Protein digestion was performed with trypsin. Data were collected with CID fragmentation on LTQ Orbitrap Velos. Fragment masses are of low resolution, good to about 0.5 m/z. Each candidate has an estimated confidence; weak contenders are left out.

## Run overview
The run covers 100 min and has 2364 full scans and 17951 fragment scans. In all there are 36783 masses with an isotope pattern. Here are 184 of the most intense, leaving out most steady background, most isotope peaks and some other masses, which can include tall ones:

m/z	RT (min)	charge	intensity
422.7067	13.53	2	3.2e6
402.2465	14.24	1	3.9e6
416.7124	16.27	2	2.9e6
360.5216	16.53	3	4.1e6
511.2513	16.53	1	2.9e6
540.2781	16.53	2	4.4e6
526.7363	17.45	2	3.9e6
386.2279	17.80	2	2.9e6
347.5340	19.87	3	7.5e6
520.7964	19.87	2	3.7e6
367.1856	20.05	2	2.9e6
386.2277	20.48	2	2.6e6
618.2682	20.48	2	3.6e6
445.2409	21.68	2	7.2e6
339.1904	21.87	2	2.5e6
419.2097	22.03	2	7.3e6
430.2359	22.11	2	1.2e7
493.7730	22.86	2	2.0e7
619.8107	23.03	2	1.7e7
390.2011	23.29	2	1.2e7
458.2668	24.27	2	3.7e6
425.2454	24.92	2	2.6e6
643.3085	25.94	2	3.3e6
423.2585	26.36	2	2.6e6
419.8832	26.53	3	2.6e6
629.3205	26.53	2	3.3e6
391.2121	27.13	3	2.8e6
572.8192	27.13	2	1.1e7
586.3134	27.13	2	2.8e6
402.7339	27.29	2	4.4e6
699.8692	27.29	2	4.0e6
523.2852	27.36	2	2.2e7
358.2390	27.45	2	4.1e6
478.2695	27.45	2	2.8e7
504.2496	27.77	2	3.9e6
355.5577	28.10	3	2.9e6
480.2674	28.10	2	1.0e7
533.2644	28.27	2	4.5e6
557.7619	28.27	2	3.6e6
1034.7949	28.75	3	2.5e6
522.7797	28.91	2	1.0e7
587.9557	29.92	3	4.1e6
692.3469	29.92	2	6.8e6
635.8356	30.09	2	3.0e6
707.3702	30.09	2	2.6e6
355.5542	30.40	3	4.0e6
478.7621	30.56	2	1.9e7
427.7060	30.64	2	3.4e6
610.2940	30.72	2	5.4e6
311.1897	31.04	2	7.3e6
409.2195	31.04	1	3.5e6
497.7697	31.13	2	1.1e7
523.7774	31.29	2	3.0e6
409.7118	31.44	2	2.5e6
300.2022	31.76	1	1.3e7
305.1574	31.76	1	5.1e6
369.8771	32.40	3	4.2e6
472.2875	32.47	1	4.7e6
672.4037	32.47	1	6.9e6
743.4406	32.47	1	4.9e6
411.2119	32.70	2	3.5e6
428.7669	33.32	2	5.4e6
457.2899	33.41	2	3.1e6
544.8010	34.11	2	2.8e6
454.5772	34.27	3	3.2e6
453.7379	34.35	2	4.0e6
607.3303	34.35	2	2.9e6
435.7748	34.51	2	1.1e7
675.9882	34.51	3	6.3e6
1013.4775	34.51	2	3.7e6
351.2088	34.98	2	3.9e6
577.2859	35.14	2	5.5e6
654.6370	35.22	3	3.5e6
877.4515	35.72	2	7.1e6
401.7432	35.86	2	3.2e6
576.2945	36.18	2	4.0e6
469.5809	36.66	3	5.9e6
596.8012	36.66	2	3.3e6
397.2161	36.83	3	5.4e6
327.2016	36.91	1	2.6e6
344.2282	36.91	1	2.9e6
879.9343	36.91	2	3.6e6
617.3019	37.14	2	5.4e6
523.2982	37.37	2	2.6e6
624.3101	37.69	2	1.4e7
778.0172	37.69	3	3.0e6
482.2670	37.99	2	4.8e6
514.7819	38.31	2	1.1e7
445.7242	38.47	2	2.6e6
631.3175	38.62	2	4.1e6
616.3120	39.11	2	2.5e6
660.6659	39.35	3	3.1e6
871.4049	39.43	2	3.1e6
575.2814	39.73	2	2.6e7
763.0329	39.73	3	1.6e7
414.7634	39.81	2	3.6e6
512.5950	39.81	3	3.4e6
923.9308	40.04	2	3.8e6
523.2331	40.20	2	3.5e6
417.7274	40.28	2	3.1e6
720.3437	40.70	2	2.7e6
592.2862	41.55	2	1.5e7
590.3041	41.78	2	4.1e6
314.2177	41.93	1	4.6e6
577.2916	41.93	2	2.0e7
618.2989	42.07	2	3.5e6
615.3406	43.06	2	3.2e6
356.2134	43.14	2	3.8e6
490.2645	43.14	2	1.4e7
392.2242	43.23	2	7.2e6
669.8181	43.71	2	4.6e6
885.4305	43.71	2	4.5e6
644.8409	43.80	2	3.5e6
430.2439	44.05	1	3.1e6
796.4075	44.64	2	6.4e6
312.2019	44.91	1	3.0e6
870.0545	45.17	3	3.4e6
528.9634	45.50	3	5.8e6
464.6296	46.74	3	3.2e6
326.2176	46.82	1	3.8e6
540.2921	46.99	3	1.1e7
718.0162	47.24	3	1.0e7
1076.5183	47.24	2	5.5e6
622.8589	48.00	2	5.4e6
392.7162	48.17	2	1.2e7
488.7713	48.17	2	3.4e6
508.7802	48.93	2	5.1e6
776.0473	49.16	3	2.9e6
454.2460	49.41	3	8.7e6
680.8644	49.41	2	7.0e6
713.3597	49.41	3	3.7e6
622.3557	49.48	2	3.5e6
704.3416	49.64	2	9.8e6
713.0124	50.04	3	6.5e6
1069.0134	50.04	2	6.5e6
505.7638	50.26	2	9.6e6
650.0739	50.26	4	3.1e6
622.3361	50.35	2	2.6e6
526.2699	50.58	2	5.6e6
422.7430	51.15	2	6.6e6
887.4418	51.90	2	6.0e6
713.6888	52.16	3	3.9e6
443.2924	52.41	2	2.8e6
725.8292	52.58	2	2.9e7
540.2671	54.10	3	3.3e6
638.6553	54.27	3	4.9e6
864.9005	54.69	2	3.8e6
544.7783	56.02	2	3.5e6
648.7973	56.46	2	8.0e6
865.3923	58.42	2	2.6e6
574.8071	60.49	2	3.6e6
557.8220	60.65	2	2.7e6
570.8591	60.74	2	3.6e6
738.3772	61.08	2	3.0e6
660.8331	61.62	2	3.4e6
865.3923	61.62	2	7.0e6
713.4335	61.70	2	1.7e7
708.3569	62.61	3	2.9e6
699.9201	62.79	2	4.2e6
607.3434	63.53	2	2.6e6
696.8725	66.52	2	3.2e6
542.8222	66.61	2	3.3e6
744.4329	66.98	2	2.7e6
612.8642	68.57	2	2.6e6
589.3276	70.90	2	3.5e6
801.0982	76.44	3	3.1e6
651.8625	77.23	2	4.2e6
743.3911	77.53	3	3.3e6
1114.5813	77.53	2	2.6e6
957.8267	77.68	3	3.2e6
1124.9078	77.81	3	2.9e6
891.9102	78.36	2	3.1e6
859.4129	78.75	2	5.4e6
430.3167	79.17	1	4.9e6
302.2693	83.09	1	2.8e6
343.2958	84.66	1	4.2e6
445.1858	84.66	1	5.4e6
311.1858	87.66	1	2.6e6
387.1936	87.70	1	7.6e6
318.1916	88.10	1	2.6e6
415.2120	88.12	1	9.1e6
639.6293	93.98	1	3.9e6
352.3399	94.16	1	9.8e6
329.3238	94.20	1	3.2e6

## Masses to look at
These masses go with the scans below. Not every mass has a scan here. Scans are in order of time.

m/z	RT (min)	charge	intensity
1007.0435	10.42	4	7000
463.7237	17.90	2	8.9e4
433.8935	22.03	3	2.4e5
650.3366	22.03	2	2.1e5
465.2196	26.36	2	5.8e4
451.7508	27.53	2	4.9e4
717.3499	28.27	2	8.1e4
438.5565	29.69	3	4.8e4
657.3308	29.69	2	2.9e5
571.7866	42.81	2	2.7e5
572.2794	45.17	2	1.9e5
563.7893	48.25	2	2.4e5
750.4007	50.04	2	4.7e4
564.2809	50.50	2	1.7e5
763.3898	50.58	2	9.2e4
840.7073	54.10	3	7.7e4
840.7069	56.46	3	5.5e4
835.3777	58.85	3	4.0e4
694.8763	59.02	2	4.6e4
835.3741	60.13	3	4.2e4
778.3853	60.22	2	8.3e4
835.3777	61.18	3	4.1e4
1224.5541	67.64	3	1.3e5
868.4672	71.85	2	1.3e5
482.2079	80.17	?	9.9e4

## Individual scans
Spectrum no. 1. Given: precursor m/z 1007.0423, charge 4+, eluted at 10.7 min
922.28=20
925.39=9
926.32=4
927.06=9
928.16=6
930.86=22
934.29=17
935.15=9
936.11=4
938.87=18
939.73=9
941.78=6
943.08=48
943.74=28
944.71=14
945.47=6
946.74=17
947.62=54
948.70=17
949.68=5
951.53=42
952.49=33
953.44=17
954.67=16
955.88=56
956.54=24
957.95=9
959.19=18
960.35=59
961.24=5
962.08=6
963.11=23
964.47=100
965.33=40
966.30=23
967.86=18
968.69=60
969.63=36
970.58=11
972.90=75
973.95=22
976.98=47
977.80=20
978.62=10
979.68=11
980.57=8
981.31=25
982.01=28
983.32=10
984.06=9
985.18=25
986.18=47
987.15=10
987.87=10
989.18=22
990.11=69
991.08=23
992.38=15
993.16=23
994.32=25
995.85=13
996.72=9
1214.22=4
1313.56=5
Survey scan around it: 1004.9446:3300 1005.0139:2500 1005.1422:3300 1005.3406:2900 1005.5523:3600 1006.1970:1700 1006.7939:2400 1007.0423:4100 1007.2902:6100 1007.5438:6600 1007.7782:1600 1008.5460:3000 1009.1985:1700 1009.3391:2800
Matched peaks: no ion series assigned
Putative peptide: no peptide assigned

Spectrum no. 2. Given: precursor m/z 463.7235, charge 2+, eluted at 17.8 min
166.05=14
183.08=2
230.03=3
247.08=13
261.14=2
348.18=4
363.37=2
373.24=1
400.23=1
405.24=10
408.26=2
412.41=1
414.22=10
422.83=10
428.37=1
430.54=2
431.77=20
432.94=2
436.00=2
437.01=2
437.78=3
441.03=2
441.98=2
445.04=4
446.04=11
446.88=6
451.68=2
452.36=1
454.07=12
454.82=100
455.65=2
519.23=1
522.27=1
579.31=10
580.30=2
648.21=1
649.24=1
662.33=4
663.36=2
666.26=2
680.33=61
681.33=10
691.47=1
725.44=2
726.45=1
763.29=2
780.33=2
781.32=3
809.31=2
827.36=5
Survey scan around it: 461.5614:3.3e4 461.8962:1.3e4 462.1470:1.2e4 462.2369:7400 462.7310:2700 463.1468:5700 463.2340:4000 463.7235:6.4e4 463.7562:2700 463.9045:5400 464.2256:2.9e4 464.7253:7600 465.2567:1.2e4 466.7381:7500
Matched peaks: 579.31 y5 | 680.33 y6 +T | 827.36 y7 +M[Oxidation] | 414.22 y7(2+) | 247.08 b2 +VM[Oxidation] | 348.18 b3 +T | 405.24 b4 +G | 780.33 b7 +NFN | 662.33 y6-18 | 454.82 precursor-18(2+) | 580.30 y5 M+1 | 681.33 y6 M+1
Putative peptide: VM[Oxidation]TGNFNK (prob. 98%)

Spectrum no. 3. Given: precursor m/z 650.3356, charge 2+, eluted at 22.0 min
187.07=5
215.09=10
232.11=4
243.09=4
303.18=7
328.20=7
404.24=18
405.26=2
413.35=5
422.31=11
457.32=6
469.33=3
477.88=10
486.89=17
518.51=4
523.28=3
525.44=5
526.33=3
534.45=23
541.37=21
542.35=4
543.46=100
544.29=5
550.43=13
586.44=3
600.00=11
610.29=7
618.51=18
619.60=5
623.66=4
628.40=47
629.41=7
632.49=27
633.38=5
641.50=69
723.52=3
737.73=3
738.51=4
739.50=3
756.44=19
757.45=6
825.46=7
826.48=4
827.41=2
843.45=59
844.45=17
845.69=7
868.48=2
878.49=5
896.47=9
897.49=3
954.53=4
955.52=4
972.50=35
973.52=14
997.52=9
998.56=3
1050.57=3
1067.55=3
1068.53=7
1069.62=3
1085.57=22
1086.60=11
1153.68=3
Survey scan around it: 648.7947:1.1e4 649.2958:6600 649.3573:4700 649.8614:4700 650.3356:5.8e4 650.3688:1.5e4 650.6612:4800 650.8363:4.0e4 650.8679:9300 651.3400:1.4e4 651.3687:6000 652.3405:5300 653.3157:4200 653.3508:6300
Matched peaks: 232.11 y2 +GR | 303.18 y3 +A | 404.24 y4 +T | 541.37 y5 +H | 628.40 y6 +S | 756.44 y7 +Q | 843.45 y8 +S | 422.31 y8(2+) | 972.50 y9 +E | 486.89 y9(2+) | 1085.57 y10 +L | 543.46 y10(2+) | 600.00 y11(2+) +L | 215.09 b2 +TL | 328.20 b3 +L | 457.32 b4 +E | 544.29 b5 +S | 896.47 b8 +QSH | 997.52 b9 +T | 523.28 y5-18 | 610.29 y6-18 | 825.46 y8-18 | 954.53 y9-18 | 477.88 y9-18(2+) | 1067.55 y10-18 | 534.45 y10-18(2+) | 878.49 b8-18 | 1050.57 b10-18 | 868.48 a8 | 641.50 precursor-18(2+) | 405.26 y4 M+1 | 542.35 y5 M+1 | 629.41 y6 M+1 | 757.45 y7 M+1 | 844.45 y8 M+1 | 897.49 b8 M+1 | 973.52 y9 M+1 | 998.56 b9 M+1 | 1086.60 y10 M+1
Putative peptide: TLLESQSHTAGR (prob. 99%)

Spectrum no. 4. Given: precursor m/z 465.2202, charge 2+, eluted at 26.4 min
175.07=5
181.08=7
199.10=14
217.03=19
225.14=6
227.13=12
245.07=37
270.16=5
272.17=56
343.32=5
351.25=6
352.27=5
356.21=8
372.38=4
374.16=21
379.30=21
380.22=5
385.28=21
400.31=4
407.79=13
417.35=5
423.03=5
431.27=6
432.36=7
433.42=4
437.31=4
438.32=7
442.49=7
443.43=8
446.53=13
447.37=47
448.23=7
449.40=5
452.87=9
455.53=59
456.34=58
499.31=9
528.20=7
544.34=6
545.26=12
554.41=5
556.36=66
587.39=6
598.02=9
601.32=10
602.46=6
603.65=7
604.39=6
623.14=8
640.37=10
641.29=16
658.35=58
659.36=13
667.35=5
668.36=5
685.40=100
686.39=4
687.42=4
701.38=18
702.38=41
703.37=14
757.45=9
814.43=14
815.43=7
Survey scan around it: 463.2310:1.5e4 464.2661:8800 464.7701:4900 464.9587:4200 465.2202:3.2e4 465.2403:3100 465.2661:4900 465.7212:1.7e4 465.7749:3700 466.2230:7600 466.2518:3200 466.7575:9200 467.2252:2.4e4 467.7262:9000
Matched peaks: 175.07 y1 +R | 272.17 y2 +P | 385.28 y3 +L | 499.31 y4 +N | 556.36 y5 +G | 685.40 y6 +E | 343.32 y6(2+) | 814.43 y7 +E | 407.79 y7(2+) | 245.07 b2 +DE | 374.16 b3 +E | 431.27 b4 +G | 545.26 b5 +N | 658.35 b6 +L | 667.35 y6-18 | 668.36 y6-17 | 227.13 b2-18 | 356.21 b3-18 | 528.20 b5-17 | 640.37 b6-18 | 641.29 b6-17 | 217.03 a2 | 659.36 b6 M+1 | 686.39 y6 M+1 | 815.43 y7 M+1
Putative peptide: DEEGNLPR (prob. 99%)

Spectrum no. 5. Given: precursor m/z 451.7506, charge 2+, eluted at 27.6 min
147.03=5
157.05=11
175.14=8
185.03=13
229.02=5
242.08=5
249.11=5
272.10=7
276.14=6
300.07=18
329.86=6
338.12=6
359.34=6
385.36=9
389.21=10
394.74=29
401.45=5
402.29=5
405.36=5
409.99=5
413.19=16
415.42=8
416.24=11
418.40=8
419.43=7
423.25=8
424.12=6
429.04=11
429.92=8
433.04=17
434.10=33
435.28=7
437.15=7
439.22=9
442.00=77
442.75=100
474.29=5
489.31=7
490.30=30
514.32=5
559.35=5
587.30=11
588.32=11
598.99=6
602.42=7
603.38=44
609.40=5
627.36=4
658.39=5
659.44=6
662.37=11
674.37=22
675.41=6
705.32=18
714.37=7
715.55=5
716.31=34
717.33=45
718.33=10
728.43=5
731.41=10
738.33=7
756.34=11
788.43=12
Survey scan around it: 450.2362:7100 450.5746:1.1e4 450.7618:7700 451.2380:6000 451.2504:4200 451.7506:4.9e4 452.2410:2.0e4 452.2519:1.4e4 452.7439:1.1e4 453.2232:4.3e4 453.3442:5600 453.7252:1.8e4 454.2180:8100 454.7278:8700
Matched peaks: 147.03 y1 +K | 276.14 y2 +E | 389.21 y3 +L | 490.30 y4 +T | 603.38 y5 +L | 674.37 y6 +A | 731.41 y7 +G | 788.43 y8 +G | 394.74 y8(2+) | 423.25 y9(2+) +G | 229.02 b4 | 300.07 b5 +A | 413.19 b6 +L | 514.32 b7 +T | 627.36 b8 +L | 756.34 b9 +E | 714.37 y7-17 | 609.40 b8-18 | 738.33 b9-18 | 272.10 a5 | 442.75 precursor-18(2+) | 675.41 y6 M+1
Putative peptide: GGGGALTLEK (prob. 99%)

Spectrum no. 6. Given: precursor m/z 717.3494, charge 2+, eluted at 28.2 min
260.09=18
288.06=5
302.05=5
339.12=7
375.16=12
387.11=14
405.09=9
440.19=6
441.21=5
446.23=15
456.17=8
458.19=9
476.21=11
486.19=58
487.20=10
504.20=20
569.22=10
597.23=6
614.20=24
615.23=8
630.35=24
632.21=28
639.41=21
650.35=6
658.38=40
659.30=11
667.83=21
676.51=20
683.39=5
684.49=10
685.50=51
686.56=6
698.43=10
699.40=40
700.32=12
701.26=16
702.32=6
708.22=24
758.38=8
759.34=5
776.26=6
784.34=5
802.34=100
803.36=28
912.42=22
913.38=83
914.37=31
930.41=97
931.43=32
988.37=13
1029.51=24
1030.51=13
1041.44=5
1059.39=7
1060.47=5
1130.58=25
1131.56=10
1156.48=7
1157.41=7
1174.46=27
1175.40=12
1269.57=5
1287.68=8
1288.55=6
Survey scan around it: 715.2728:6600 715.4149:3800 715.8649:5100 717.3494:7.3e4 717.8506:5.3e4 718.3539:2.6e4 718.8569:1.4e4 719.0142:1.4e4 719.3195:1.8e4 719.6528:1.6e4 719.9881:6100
Matched peaks: 260.09 y2 +IK | 375.16 y3 +D | 446.23 y4 +A | 658.38 y6 +PD | 802.34 y8 +SG | 930.41 y9 +Q | 1029.51 y10 +V | 1130.58 y11 +T | 639.41 y12(2+) +M[Oxidation] | 667.83 y13(2+) +G | 405.09 b4 | 504.20 b5 +V | 632.21 b6 +Q | 776.26 b8 +SG | 988.37 b10 +PD | 1059.39 b11 +A | 1174.46 b12 +D | 1287.68 b13 +I | 784.34 y8-18 | 912.42 y9-18 | 913.38 y9-17 | 387.11 b4-18 | 486.19 b5-18 | 614.20 b6-18 | 701.26 b7-18 | 758.38 b8-18 | 1041.44 b11-18 | 1156.48 b12-18 | 1157.41 b12-17 | 1269.57 b13-18 | 476.21 a5 | 708.22 precursor-18(2+) | 487.20 b5-18 M+1 | 659.30 y6 M+1 | 803.36 y8 M+1 | 914.37 y9-17 M+1 | 931.43 y9 M+1 | 1030.51 y10 M+1 | 1060.47 b11 M+1 | 1131.56 y11 M+1 | 1175.40 b12 M+1 | 1288.55 b13 M+1
Putative peptide: VGM[Oxidation]TVQSGPDADIK (prob. 99%)

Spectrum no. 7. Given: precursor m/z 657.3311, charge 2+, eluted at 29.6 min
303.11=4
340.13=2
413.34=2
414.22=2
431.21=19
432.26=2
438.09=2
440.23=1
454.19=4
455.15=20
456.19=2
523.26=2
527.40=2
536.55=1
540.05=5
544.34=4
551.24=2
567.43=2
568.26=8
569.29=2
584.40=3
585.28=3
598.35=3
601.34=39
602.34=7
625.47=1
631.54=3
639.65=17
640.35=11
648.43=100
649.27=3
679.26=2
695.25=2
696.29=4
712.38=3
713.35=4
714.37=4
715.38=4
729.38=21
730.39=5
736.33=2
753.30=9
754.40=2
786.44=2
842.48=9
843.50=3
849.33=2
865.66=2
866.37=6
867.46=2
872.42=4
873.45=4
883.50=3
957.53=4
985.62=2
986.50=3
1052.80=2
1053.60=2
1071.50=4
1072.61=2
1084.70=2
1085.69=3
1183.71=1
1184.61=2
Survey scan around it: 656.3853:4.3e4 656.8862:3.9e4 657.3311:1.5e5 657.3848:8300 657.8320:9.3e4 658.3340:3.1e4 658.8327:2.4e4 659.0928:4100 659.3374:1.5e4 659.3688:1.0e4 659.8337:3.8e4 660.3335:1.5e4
Matched peaks: 303.11 y2 +QR | 431.21 y3 +Q | 544.34 y4 +L | 601.34 y5 +G | 729.38 y6 +Q | 842.48 y7 +L | 957.53 y8 +D | 1071.50 y9 +N | 585.28 b5 | 713.35 b6 +Q | 883.50 b8 +GL | 712.38 y6-17 | 1053.60 y9-18 | 340.13 b3-17 | 454.19 b4-18 | 455.15 b4-17 | 568.26 b5-17 | 696.29 b6-17 | 753.30 b7-17 | 866.37 b8-17 | 648.43 precursor-18(2+) | 432.26 y3 M+1 | 456.19 b4-17 M+1 | 569.29 b5-17 M+1 | 602.34 y5 M+1 | 730.39 y6 M+1 | 754.40 b7-17 M+1 | 843.50 y7 M+1 | 867.46 b8-17 M+1 | 1072.61 y9 M+1
Putative peptide: QNNDLQGLQQR (prob. 99%)

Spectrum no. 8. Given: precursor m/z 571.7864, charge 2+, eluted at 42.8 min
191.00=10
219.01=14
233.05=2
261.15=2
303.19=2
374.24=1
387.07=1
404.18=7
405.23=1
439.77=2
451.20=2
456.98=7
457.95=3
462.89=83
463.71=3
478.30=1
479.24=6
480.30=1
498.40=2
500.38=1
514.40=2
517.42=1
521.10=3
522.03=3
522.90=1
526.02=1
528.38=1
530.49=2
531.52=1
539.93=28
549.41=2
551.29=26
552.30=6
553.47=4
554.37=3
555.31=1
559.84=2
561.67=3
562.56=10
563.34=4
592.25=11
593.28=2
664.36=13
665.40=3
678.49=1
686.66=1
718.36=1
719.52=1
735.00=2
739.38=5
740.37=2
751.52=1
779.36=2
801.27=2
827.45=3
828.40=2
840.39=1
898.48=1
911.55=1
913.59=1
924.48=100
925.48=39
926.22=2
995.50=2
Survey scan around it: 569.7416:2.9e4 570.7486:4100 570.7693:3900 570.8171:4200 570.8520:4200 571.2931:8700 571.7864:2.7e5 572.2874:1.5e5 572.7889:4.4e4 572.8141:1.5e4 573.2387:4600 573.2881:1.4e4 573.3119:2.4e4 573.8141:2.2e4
Matched peaks: 404.18 y3 +TQR | 551.29 y4 +F | 664.36 y5 +I | 827.45 y6 +Y | 924.48 y7 +P | 462.89 y7(2+) | 219.01 b2 +M[Oxidation]A | 479.24 b4 +PY | 592.25 b5 +I | 739.38 b6 +F | 191.00 a2 | 562.56 precursor-18(2+) | 405.23 y3 M+1 | 480.30 b4 M+1 | 552.30 y4 M+1 | 593.28 b5 M+1 | 665.40 y5 M+1 | 740.37 b6 M+1 | 828.40 y6 M+1 | 925.48 y7 M+1
Putative peptide: M[Oxidation]APYIFTQR (prob. 99%)

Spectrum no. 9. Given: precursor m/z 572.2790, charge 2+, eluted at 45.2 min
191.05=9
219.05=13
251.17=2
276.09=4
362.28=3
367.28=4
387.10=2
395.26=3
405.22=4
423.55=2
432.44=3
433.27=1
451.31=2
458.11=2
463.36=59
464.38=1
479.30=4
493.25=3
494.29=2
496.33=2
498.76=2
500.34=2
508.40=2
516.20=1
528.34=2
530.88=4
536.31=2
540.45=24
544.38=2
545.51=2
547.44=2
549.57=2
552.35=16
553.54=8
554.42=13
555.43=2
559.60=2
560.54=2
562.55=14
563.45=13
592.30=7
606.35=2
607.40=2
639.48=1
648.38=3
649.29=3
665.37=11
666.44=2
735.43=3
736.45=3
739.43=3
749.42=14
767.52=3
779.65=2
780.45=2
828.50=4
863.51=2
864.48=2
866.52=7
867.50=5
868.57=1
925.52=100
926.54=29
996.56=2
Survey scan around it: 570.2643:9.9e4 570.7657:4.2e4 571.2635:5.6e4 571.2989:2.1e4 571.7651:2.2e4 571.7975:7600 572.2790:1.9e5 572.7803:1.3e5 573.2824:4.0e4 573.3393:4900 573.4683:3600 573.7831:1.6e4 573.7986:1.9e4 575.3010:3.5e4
Relative to scan 8, the neutral mass is about 0.99 Da heavier. The peaks in common include scan 8's b2, b4, b5, b6 and y7(2+).
Matched peaks: 405.22 y3 +TQ[Deamidated]R | 552.35 y4 +F | 665.37 y5 +I | 828.50 y6 +Y | 925.52 y7 +P | 463.36 y7(2+) | 219.05 b2 +M[Oxidation]A | 479.30 b4 +PY | 592.30 b5 +I | 739.43 b6 +F | 648.38 y5-17 | 191.05 a2 | 666.44 y5 M+1 | 926.54 y7 M+1
Putative peptide: M[Oxidation]APYIFTQ[Deamidated]R (prob. 95%)

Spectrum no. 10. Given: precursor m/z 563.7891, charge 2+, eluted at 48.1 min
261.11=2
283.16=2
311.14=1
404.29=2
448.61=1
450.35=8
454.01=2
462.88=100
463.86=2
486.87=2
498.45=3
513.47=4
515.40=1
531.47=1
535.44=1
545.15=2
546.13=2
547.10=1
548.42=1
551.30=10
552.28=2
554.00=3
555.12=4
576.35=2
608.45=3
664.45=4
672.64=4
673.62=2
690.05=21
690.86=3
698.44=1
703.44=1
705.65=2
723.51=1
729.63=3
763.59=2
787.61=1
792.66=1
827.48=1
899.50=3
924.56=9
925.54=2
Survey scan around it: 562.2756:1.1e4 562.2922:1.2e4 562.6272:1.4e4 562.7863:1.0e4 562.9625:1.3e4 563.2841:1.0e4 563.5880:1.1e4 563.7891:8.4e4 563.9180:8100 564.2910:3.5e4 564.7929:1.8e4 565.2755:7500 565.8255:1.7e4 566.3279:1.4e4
Compared with scan 8, this peptide measures about 15.99 Da lighter. Recurring here: that scan's y3, y4, y5, y7 and y7(2+). Shifted by that mass: that scan's b5 to 576.35.
Matched peaks: 404.29 y3 +TQR | 551.30 y4 +F | 664.45 y5 +I | 924.56 y7 +PY | 462.88 y7(2+) | 498.45 y8(2+) +A | 576.35 b5 | 283.16 b3-17 | 552.28 y4 M+1 | 925.54 y7 M+1
Putative peptide: MAPYIFTQR (prob. 99%)

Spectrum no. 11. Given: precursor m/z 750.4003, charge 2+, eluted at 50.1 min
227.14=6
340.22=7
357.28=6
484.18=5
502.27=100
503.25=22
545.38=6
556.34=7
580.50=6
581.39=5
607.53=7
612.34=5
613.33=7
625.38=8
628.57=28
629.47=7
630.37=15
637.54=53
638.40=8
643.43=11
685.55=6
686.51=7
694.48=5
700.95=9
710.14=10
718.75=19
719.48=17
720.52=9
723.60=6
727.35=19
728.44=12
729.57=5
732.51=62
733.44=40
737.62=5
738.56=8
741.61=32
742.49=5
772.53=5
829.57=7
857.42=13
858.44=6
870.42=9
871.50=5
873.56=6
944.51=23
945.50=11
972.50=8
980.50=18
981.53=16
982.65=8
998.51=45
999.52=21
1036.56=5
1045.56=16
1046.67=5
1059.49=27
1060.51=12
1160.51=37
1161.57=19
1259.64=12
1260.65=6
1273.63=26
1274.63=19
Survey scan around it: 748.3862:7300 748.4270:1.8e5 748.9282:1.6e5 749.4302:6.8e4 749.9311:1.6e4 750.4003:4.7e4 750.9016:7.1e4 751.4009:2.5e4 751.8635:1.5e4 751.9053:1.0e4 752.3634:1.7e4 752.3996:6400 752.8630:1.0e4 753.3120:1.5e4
Matched peaks: 502.27 y4 | 630.37 y5 +Q | 857.42 y7 +IN | 944.51 y8 +S | 1059.49 y9 +D | 1160.51 y10 +T | 1273.63 y11 +L | 637.54 y11(2+) | 227.14 b2 +LI | 340.22 b3 +L | 556.34 b5 +TD | 643.43 b6 +S | 870.42 b8 +IN | 998.51 b9 +Q | 484.18 y4-18 | 612.34 y5-18 | 613.33 y5-17 | 727.35 y6-17 | 625.38 b6-18 | 738.56 b7-18 | 980.50 b9-18 | 741.61 precursor-18(2+) | 503.25 y4 M+1 | 858.44 y7 M+1 | 871.50 b8 M+1 | 945.50 y8 M+1 | 999.52 b9 M+1 | 1060.51 y9 M+1 | 1161.57 y10 M+1 | 1274.63 y11 M+1
Putative peptide: LILTDSINQPEEK (prob. 99%)

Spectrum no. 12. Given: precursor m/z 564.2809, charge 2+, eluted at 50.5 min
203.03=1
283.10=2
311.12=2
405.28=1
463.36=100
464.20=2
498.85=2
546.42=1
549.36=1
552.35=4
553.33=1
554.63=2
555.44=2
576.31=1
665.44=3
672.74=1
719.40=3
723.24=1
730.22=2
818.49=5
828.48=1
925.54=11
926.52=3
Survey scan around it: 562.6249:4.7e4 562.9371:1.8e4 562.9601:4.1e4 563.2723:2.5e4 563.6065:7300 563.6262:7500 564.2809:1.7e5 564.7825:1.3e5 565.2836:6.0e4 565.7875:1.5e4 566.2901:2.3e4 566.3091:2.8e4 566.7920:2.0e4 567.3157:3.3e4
Relative to scan 9, this peptide measures about 16.00 Da lighter. Shared peaks include scan 9's y3, y4, y5 and y7. Moved by the same mass: that scan's b5 to 576.31.
Matched peaks: 405.28 y3 +TQ[Deamidated]R | 552.35 y4 +F | 665.44 y5 +I | 925.54 y7 +PY | 498.85 y8(2+) +A | 576.31 b5 | 463.36 y7(2+) or b4 | 555.44 precursor-18(2+) | 553.33 y4 M+1 | 926.52 y7 M+1
Putative peptide: MAPYIFTQ[Deamidated]R (prob. 98%)

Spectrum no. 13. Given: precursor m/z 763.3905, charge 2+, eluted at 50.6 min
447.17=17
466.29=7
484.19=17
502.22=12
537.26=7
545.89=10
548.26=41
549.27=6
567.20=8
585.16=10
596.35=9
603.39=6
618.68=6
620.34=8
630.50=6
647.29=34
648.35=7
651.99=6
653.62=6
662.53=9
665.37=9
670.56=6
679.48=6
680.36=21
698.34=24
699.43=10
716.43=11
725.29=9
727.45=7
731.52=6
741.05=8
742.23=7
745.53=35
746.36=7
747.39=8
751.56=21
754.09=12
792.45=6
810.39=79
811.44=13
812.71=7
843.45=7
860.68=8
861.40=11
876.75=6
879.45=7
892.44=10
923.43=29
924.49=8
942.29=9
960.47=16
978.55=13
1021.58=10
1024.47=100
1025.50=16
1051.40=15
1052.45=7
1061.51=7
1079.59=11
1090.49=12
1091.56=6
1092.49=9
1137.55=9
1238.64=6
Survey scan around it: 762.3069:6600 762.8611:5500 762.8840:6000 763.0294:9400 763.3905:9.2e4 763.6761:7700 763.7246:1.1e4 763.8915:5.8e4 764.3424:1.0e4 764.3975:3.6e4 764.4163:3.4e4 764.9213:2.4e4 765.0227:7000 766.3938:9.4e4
Matched peaks: 447.17 y4 | 548.26 y5 +T | 647.29 y6 +V | 810.39 y7 +Y | 923.43 y8 +L | 1024.47 y9 +T | 1137.55 y10 +I | 1238.64 y11 +T | 502.22 b5 | 603.39 b6 +T | 716.43 b7 +L | 879.45 b8 +Y | 978.55 b9 +V | 1079.59 b10 +T | 792.45 y7-18 | 484.19 b5-18 | 698.34 b7-18 | 861.40 b8-18 | 960.47 b9-18 | 1061.51 b10-18 | 549.27 y5 M+1 | 648.35 y6 M+1 | 699.43 b7-18 M+1 | 811.44 y7 M+1 | 924.49 y8 M+1 | 1025.50 y9 M+1
Putative peptide: ASETITLYVTADNK (prob. 99%)

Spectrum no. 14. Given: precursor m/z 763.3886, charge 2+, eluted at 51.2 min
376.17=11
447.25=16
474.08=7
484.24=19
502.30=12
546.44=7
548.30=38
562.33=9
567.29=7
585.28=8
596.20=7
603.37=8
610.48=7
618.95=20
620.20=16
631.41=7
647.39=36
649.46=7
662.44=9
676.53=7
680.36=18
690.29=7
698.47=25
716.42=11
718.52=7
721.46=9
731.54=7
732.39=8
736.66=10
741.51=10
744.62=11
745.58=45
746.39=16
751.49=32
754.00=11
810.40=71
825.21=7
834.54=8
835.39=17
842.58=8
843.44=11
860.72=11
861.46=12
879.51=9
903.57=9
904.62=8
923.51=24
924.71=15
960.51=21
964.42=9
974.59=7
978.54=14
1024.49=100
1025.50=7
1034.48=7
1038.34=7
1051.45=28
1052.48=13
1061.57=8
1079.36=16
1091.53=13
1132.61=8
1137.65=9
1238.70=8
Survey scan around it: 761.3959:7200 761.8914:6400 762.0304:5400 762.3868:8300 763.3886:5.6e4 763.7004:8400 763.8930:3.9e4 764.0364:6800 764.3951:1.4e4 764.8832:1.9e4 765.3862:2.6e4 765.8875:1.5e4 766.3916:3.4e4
The same precursor as scan 13. Shared peaks include that scan's y4, y5, y6, y7, y8, y9, y10 and y11.
Matched peaks: 376.17 y3 +DNK | 447.25 y4 +A | 548.30 y5 +T | 647.39 y6 +V | 810.40 y7 +Y | 923.51 y8 +L | 1024.49 y9 +T | 1137.65 y10 +I | 1238.70 y11 +T | 502.30 b5 | 603.37 b6 +T | 716.42 b7 +L | 879.51 b8 +Y | 978.54 b9 +V | 484.24 b5-18 | 585.28 b6-18 | 698.47 b7-18 | 861.46 b8-18 | 960.51 b9-18 | 1061.57 b10-18 | 1132.61 b11-18 | 1025.50 y9 M+1
Putative peptide: ASETITLYVTADNK (prob. 99%)

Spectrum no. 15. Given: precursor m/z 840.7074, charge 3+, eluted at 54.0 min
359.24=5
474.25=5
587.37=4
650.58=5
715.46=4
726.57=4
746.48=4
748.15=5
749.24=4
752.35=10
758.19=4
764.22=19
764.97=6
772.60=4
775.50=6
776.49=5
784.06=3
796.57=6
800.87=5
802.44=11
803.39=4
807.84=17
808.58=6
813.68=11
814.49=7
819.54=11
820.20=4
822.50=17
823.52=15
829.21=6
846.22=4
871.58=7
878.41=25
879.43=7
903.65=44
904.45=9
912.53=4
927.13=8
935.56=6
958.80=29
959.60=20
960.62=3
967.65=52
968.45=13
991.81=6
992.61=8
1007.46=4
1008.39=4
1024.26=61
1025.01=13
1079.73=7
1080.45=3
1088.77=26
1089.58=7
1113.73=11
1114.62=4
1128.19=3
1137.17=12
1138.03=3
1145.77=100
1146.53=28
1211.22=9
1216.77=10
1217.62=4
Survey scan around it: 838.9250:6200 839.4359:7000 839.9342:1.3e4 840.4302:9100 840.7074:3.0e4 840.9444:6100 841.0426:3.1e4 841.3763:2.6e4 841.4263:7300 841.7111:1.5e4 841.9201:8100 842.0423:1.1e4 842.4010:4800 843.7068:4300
Matched peaks: 912.53 y7 | 650.58 y10(2+) +SHY | 772.60 y12(2+) +DE | 903.65 y14(2+) +DM[Oxidation] | 967.65 y15(2+) +Q | 1024.26 y16(2+) +L | 1088.77 y17(2+) +E | 1145.77 y18(2+) +N | 764.22 y18(3+) | 1211.22 y19(2+) +M | 807.84 y19(3+) | 474.25 b4 | 587.37 b5 +L
Putative peptide: VMNELQDM[Oxidation]DESHYYM[Oxidation]ITQLK (prob. 99%)

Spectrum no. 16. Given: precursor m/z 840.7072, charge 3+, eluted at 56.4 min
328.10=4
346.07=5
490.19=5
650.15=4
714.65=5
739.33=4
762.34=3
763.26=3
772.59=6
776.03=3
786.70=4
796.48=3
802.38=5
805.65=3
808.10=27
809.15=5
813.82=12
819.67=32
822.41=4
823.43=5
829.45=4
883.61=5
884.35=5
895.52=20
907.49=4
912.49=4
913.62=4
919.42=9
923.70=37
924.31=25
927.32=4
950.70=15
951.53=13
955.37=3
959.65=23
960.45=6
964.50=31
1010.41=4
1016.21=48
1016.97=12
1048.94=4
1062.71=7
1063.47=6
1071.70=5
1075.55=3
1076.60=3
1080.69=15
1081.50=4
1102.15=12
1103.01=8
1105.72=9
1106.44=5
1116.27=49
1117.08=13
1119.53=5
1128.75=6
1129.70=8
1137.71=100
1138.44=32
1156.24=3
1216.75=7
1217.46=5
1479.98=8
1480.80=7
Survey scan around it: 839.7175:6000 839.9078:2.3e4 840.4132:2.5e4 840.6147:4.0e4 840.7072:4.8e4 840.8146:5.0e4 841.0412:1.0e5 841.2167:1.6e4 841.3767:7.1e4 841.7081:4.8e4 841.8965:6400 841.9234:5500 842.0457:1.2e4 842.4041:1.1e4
The same precursor as scan 15, but 2 min later. A modification may sit on another residue here, which would move the fragments between the two sites. Recurring here: scan 15's y7, y12(2+) and y19(3+).
Matched peaks: 912.49 y7 | 1075.55 y8 +Y | 772.59 y12(2+) | 959.65 y15(2+) +QDM | 1016.21 y16(2+) +L | 1080.69 y17(2+) +E | 1137.71 y18(2+) +N | 808.10 y19(3+) +M[Oxidation] | 490.19 b4 | 895.52 y14(2+) or y7-17 | 950.70 y15-18(2+) or b15-18(2+)
Putative peptide: VM[Oxidation]NELQDMDESHYYM[Oxidation]ITQLK (prob. 99%)

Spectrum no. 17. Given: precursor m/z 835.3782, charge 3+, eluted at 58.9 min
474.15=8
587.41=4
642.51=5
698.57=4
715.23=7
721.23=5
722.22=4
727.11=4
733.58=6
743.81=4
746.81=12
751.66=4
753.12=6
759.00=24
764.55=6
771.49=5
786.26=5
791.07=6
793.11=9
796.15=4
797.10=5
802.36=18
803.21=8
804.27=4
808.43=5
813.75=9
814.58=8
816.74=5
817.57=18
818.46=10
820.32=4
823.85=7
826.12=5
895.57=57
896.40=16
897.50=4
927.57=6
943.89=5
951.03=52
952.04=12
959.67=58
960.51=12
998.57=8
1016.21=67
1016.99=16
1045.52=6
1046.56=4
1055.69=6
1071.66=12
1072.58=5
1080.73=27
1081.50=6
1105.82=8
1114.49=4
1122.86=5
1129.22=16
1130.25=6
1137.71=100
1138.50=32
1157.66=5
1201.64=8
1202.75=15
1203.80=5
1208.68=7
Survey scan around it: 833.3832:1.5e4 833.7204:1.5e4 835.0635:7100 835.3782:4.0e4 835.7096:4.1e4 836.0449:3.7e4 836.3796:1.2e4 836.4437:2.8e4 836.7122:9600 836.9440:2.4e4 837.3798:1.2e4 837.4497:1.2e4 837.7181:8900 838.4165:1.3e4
Compared with scan 16, the neutral mass is about 15.99 Da lighter. The peaks in common include scan 16's y15(2+), y16(2+), y17(2+) and y18(2+). Moved by the same mass, divided by the ion's charge: that scan's b4 to 474.15, y12(2+) to 764.55.
Matched peaks: 642.51 y10(2+) | 764.55 y12(2+) +DE | 895.57 y14(2+) +DM[Oxidation] | 959.67 y15(2+) +Q | 1016.21 y16(2+) +L | 1080.73 y17(2+) +E | 1137.71 y18(2+) +N | 759.00 y18(3+) | 474.15 b4 | 587.41 b5 +L | 1071.66 y17-18(2+) | 802.36 a7 or y19(3+)
Putative peptide: VMNELQDM[Oxidation]DESHYYMITQLK (prob. 98%)

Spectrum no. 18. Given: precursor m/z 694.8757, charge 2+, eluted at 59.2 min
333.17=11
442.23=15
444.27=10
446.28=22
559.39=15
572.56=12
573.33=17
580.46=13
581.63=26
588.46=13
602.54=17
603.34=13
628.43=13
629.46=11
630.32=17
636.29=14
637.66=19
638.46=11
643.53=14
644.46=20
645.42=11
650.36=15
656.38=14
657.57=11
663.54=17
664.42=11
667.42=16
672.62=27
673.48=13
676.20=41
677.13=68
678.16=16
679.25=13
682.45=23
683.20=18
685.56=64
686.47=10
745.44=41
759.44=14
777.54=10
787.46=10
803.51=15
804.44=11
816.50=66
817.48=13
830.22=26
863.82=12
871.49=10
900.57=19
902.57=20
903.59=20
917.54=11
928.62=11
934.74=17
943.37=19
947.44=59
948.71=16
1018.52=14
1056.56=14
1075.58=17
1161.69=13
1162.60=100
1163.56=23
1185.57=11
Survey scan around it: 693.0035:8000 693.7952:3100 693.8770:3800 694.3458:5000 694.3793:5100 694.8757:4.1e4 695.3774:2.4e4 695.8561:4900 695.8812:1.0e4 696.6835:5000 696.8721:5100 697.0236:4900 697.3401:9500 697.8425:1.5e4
Matched peaks: 333.17 y3 +EGK | 446.28 y4 +I | 559.39 y5 +I | 630.32 y6 +A | 745.44 y7 +D | 816.50 y8 +A | 947.44 y9 +M | 1018.52 y10 +A | 1075.58 y11 +G | 1162.60 y12 +S | 442.23 b5 | 573.33 b6 +M | 644.46 b7 +A | 759.44 b8 +D | 1056.56 b11 +AII | 1185.57 b12 +E | 685.56 precursor-18(2+) | 645.42 b7 M+1 | 817.48 y8 M+1 | 1163.56 y12 M+1
Putative peptide: LISGAMADAIIEGK (prob. 99%)

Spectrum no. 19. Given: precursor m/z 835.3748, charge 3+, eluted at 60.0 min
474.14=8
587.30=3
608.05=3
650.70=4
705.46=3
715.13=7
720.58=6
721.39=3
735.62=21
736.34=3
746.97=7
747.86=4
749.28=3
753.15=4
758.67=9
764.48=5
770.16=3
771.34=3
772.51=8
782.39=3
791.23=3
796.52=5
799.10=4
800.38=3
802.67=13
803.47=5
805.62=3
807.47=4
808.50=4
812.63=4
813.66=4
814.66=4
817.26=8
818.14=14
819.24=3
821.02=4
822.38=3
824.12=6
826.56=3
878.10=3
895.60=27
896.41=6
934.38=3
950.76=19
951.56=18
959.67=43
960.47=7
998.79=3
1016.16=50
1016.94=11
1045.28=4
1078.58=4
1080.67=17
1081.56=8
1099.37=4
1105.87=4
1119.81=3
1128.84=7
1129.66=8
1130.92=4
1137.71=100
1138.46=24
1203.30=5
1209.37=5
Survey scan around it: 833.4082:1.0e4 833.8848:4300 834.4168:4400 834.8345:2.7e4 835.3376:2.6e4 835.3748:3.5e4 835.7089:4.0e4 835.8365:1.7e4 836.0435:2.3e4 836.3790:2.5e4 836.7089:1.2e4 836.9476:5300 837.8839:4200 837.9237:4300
The same precursor as scan 17. A modification may sit on another residue here, which would move the fragments between the two sites. The peaks in common include that scan's b4, b5, y14(2+), y15(2+), y16(2+), y17(2+), y18(2+) and y18(3+).
Matched peaks: 749.28 y6 | 772.51 y12(2+) | 895.60 y14(2+) +DM | 959.67 y15(2+) +Q | 1016.16 y16(2+) +L | 1080.67 y17(2+) +E | 1137.71 y18(2+) +N | 758.67 y18(3+) | 802.67 y19(3+) +M | 474.14 b4 | 587.30 b5 +L | 950.76 y15-18(2+) or y15-17(2+)
Putative peptide: VMNELQDMDESHYYM[Oxidation]ITQLK (prob. 75%); else VMNELQDM[Oxidation]DESHYYMITQLK (prob. 20%)
The fragments leave the site open.

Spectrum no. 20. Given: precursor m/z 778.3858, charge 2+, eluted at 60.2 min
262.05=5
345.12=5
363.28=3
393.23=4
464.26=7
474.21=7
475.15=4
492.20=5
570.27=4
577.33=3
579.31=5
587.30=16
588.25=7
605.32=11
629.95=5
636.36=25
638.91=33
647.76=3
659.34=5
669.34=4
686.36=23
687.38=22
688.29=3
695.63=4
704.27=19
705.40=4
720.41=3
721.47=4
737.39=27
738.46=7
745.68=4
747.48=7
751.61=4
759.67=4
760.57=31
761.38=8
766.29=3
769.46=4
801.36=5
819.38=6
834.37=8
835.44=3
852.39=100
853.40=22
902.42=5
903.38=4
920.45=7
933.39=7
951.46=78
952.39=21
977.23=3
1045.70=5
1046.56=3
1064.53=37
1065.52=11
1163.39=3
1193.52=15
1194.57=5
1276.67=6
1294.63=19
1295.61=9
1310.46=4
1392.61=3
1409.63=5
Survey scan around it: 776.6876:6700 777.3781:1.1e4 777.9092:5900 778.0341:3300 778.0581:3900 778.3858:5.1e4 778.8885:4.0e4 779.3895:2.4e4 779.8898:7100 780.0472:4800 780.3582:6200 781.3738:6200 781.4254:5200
Matched peaks: 393.23 y3 +FVK | 579.31 y5 +DA | 636.36 y6 +G | 737.39 y7 +T | 852.39 y8 +D | 951.46 y9 +V | 1064.53 y10 +L | 1193.52 y11 +E | 1294.63 y12 +T | 262.05 b2 +FN | 363.28 b3 +T | 492.20 b4 +E | 605.32 b5 +L | 704.27 b6 +V | 819.38 b7 +D | 920.45 b8 +T | 1163.39 b11 +GDA | 1310.46 b12 +F | 1409.63 b13 +V | 720.41 y7-17 | 834.37 y8-18 | 933.39 y9-18 | 1276.67 y12-18 | 638.91 y12-18(2+) | 345.12 b3-18 | 474.21 b4-18 | 587.30 b5-18 | 686.36 b6-18 | 801.36 b7-18 | 902.42 b8-18 | 1392.61 b13-17 | 577.33 a5 | 769.46 precursor-18(2+) | 705.40 b6 M+1 | 738.46 y7 M+1 | 853.40 y8 M+1 | 952.39 y9 M+1 | 1065.52 y10 M+1 | 1194.57 y11 M+1 | 1295.61 y12 M+1
Putative peptide: FNTELVDTGDAFVK (prob. 99%)

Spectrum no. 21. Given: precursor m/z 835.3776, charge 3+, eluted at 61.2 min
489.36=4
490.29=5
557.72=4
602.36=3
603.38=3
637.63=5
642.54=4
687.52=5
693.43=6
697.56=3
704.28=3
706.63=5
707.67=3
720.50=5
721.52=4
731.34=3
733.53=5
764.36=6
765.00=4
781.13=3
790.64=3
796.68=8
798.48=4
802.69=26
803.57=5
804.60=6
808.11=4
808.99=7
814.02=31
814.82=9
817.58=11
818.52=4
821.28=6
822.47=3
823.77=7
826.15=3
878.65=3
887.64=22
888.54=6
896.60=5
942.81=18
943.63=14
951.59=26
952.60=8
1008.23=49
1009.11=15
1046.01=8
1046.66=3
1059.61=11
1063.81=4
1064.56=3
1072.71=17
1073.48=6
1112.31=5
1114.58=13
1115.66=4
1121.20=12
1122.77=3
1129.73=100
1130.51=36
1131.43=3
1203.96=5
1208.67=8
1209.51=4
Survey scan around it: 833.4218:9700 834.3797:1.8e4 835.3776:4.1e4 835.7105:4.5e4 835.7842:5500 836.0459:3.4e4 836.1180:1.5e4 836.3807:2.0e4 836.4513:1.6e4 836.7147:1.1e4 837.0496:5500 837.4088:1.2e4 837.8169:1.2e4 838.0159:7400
Compared with scan 16, the neutral mass is about 15.99 Da lighter. The peaks in common include scan 16's b4. Shifted by that mass, divided by the ion's charge: scan 16's y7 to 896.60, y8 to 1059.61, y12(2+) to 764.36, y15(2+) to 951.59, y16(2+) to 1008.23.
Matched peaks: 489.36 y4 | 733.53 y6 +MI | 896.60 y7 +Y | 1059.61 y8 +Y | 764.36 y12(2+) | 887.64 y14(2+) +DM | 951.59 y15(2+) +Q | 1008.23 y16(2+) +L | 1072.71 y17(2+) +E | 1129.73 y18(2+) +N | 802.69 y19(3+) +M[Oxidation] | 490.29 b4 | 603.38 b5 +L | 731.34 b6 +Q
Putative peptide: VM[Oxidation]NELQDMDESHYYMITQLK (prob. 99%)

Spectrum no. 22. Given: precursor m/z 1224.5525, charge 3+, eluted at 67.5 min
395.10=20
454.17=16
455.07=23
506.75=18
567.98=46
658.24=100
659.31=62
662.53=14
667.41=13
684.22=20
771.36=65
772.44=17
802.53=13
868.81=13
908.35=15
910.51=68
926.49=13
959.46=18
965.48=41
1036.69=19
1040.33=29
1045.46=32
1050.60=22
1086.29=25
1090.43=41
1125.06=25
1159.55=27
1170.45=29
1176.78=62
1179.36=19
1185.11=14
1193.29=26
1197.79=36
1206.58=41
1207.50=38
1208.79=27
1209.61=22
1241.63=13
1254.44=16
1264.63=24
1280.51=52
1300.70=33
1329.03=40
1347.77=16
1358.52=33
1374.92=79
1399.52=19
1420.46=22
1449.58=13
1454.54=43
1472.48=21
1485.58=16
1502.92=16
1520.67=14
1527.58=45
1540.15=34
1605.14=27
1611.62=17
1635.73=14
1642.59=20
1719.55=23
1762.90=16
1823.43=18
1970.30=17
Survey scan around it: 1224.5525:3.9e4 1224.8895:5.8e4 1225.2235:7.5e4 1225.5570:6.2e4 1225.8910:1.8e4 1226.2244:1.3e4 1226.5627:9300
Matched peaks: no ion series assigned
Putative peptide: unknown

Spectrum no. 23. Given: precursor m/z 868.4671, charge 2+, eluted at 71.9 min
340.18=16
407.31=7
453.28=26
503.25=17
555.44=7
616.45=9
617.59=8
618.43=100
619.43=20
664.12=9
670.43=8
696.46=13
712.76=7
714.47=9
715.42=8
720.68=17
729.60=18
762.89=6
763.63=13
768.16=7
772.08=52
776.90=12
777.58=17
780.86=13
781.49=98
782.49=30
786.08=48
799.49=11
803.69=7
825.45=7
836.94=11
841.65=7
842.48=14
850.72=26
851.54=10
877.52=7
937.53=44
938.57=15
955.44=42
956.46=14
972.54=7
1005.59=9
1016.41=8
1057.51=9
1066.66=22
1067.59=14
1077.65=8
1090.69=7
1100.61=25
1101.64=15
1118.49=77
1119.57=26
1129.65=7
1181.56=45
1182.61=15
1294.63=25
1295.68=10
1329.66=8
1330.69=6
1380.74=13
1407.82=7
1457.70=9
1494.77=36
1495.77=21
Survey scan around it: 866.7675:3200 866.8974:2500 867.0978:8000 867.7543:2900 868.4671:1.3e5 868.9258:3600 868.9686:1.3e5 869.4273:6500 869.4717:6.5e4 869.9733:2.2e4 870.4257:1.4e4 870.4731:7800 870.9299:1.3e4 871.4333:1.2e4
Matched peaks: 407.31 y3 +KLF | 618.43 y5 +PN | 781.49 y6 +Y | 937.53 y8 +GV | 1066.66 y9 +E | 1181.56 y10 +D | 1294.63 y11 +I | 1407.82 y12 +L | 1494.77 y13 +S | 555.44 b5 | 670.43 b6 +D | 799.49 b7 +E | 955.44 b9 +GV | 1118.49 b10 +Y | 1329.66 b12 +PN | 1457.70 b13 +K | 729.60 b13(2+) | 786.08 b14(2+) +L | 503.25 y4-18 | 1100.61 b10-18 | 1090.69 a10 | 619.43 y5 M+1 | 782.49 y6 M+1 | 956.46 b9 M+1 | 1067.59 y9 M+1 | 1101.64 b10-18 M+1 | 1119.57 b10 M+1 | 1182.61 y10 M+1 | 1295.68 y11 M+1 | 1330.69 b12 M+1 | 1495.77 y13 M+1
Putative peptide: IQSLIDEGVYPNKLF (prob. 99%)

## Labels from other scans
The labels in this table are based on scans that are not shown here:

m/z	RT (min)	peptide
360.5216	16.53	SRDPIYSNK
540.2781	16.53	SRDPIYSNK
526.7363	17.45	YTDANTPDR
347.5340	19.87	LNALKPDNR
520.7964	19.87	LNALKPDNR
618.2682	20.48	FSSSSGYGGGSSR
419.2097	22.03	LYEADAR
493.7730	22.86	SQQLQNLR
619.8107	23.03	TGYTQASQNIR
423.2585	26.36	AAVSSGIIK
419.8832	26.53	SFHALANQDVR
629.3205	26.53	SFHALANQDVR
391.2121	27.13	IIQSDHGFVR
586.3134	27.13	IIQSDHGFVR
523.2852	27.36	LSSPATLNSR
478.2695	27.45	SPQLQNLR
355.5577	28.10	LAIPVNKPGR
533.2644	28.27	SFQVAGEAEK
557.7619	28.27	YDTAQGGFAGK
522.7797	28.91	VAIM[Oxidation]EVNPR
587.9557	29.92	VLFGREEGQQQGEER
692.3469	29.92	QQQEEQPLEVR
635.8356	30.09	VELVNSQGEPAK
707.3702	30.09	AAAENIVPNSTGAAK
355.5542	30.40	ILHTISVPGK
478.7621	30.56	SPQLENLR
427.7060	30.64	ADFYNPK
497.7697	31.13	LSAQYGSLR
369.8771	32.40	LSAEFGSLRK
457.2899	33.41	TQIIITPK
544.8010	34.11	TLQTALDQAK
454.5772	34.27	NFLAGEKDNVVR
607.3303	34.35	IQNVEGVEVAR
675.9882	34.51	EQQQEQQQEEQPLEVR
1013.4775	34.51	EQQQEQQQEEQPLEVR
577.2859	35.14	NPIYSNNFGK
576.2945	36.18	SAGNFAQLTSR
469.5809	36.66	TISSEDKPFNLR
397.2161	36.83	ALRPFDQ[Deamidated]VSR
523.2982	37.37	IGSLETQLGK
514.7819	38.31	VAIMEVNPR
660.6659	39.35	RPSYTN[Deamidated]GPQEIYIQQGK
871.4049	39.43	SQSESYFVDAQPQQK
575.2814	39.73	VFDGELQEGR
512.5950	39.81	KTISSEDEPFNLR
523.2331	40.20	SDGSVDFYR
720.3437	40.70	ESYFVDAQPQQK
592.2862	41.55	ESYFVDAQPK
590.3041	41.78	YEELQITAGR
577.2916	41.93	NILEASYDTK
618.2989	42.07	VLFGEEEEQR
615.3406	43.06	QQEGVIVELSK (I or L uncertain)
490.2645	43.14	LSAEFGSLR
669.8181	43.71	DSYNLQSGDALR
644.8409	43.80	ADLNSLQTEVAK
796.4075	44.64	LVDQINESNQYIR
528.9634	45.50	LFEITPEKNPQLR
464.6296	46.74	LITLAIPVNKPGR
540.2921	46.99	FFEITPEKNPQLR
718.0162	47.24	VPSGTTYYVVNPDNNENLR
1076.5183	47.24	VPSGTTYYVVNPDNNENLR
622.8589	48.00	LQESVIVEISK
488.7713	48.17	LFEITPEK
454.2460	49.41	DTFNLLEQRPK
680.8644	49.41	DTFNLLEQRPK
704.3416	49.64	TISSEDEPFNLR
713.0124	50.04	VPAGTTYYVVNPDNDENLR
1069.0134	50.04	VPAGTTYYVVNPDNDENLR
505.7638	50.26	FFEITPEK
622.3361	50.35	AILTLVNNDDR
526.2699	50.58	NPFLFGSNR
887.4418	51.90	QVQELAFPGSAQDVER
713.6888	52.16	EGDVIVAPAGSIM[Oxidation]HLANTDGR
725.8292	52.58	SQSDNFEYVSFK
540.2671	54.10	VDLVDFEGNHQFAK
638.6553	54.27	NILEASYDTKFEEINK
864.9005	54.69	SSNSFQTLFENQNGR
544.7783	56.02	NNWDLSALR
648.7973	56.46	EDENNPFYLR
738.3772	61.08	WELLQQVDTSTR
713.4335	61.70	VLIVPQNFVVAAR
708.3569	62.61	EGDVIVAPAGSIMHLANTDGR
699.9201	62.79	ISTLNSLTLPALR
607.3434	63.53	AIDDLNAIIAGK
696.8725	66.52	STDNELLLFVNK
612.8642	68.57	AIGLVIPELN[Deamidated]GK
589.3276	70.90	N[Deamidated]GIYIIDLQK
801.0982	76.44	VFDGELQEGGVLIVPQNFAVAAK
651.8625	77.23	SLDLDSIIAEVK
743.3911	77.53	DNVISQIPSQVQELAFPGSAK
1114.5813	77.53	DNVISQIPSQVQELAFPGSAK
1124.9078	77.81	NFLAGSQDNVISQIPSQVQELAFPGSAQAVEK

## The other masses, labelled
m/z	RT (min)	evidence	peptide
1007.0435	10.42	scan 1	unknown
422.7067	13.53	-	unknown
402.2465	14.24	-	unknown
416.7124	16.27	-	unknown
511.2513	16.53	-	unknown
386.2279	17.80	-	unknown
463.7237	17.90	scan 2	VM[Oxidation]TGNFNK
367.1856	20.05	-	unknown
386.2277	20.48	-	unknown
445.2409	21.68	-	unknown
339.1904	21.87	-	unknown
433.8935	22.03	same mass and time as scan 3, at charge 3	TLLESQSHTAGR
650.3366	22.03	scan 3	TLLESQSHTAGR
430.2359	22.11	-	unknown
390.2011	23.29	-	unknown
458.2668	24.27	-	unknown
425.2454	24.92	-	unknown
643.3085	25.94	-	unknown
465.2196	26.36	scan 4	DEEGNLPR
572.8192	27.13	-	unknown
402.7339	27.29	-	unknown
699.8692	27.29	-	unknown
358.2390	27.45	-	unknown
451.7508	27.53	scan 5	GGGGALTLEK
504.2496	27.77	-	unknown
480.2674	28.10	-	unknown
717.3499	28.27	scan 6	VGM[Oxidation]TVQSGPDADIK
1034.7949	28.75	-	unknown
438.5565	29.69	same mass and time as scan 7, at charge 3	QNNDLQGLQQR
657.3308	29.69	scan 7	QNNDLQGLQQR
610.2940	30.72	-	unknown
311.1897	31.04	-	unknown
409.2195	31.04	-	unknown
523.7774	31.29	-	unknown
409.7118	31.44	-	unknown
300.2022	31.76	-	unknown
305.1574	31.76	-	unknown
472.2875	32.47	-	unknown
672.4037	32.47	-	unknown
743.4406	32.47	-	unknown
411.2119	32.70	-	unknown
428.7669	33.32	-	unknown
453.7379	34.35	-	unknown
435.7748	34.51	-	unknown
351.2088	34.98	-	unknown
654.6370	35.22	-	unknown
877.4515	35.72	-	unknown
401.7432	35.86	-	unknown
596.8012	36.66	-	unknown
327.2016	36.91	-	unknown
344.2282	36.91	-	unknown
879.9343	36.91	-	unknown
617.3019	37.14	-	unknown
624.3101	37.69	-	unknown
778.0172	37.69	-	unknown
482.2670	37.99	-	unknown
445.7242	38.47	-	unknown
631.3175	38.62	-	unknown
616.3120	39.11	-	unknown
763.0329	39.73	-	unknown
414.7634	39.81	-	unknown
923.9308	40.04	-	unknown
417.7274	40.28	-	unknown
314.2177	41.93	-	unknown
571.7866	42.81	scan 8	M[Oxidation]APYIFTQR
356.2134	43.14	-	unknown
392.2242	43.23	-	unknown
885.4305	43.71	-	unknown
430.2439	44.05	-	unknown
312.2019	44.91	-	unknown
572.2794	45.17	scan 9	M[Oxidation]APYIFTQ[Deamidated]R
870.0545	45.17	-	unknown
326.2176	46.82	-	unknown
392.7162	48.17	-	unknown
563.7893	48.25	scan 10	MAPYIFTQR
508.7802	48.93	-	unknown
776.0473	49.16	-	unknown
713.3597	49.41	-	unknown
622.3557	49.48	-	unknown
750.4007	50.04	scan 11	LILTDSINQPEEK
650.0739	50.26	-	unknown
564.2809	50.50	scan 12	MAPYIFTQ[Deamidated]R
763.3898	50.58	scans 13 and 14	ASETITLYVTADNK
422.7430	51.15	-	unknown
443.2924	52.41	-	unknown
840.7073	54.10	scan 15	VMNELQDM[Oxidation]DESHYYM[Oxidation]ITQLK
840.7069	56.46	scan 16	VM[Oxidation]NELQDMDESHYYM[Oxidation]ITQLK
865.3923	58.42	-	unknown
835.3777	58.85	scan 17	VMNELQDM[Oxidation]DESHYYMITQLK
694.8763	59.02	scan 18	LISGAMADAIIEGK
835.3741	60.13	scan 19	VMNELQDMDESHYYM[Oxidation]ITQLK (site uncertain)
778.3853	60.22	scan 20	FNTELVDTGDAFVK
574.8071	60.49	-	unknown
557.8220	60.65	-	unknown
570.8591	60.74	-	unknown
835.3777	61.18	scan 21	VM[Oxidation]NELQDMDESHYYMITQLK
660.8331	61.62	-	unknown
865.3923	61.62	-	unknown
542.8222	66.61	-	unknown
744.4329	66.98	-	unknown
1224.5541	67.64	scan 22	unknown
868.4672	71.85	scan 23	IQSLIDEGVYPNKLF
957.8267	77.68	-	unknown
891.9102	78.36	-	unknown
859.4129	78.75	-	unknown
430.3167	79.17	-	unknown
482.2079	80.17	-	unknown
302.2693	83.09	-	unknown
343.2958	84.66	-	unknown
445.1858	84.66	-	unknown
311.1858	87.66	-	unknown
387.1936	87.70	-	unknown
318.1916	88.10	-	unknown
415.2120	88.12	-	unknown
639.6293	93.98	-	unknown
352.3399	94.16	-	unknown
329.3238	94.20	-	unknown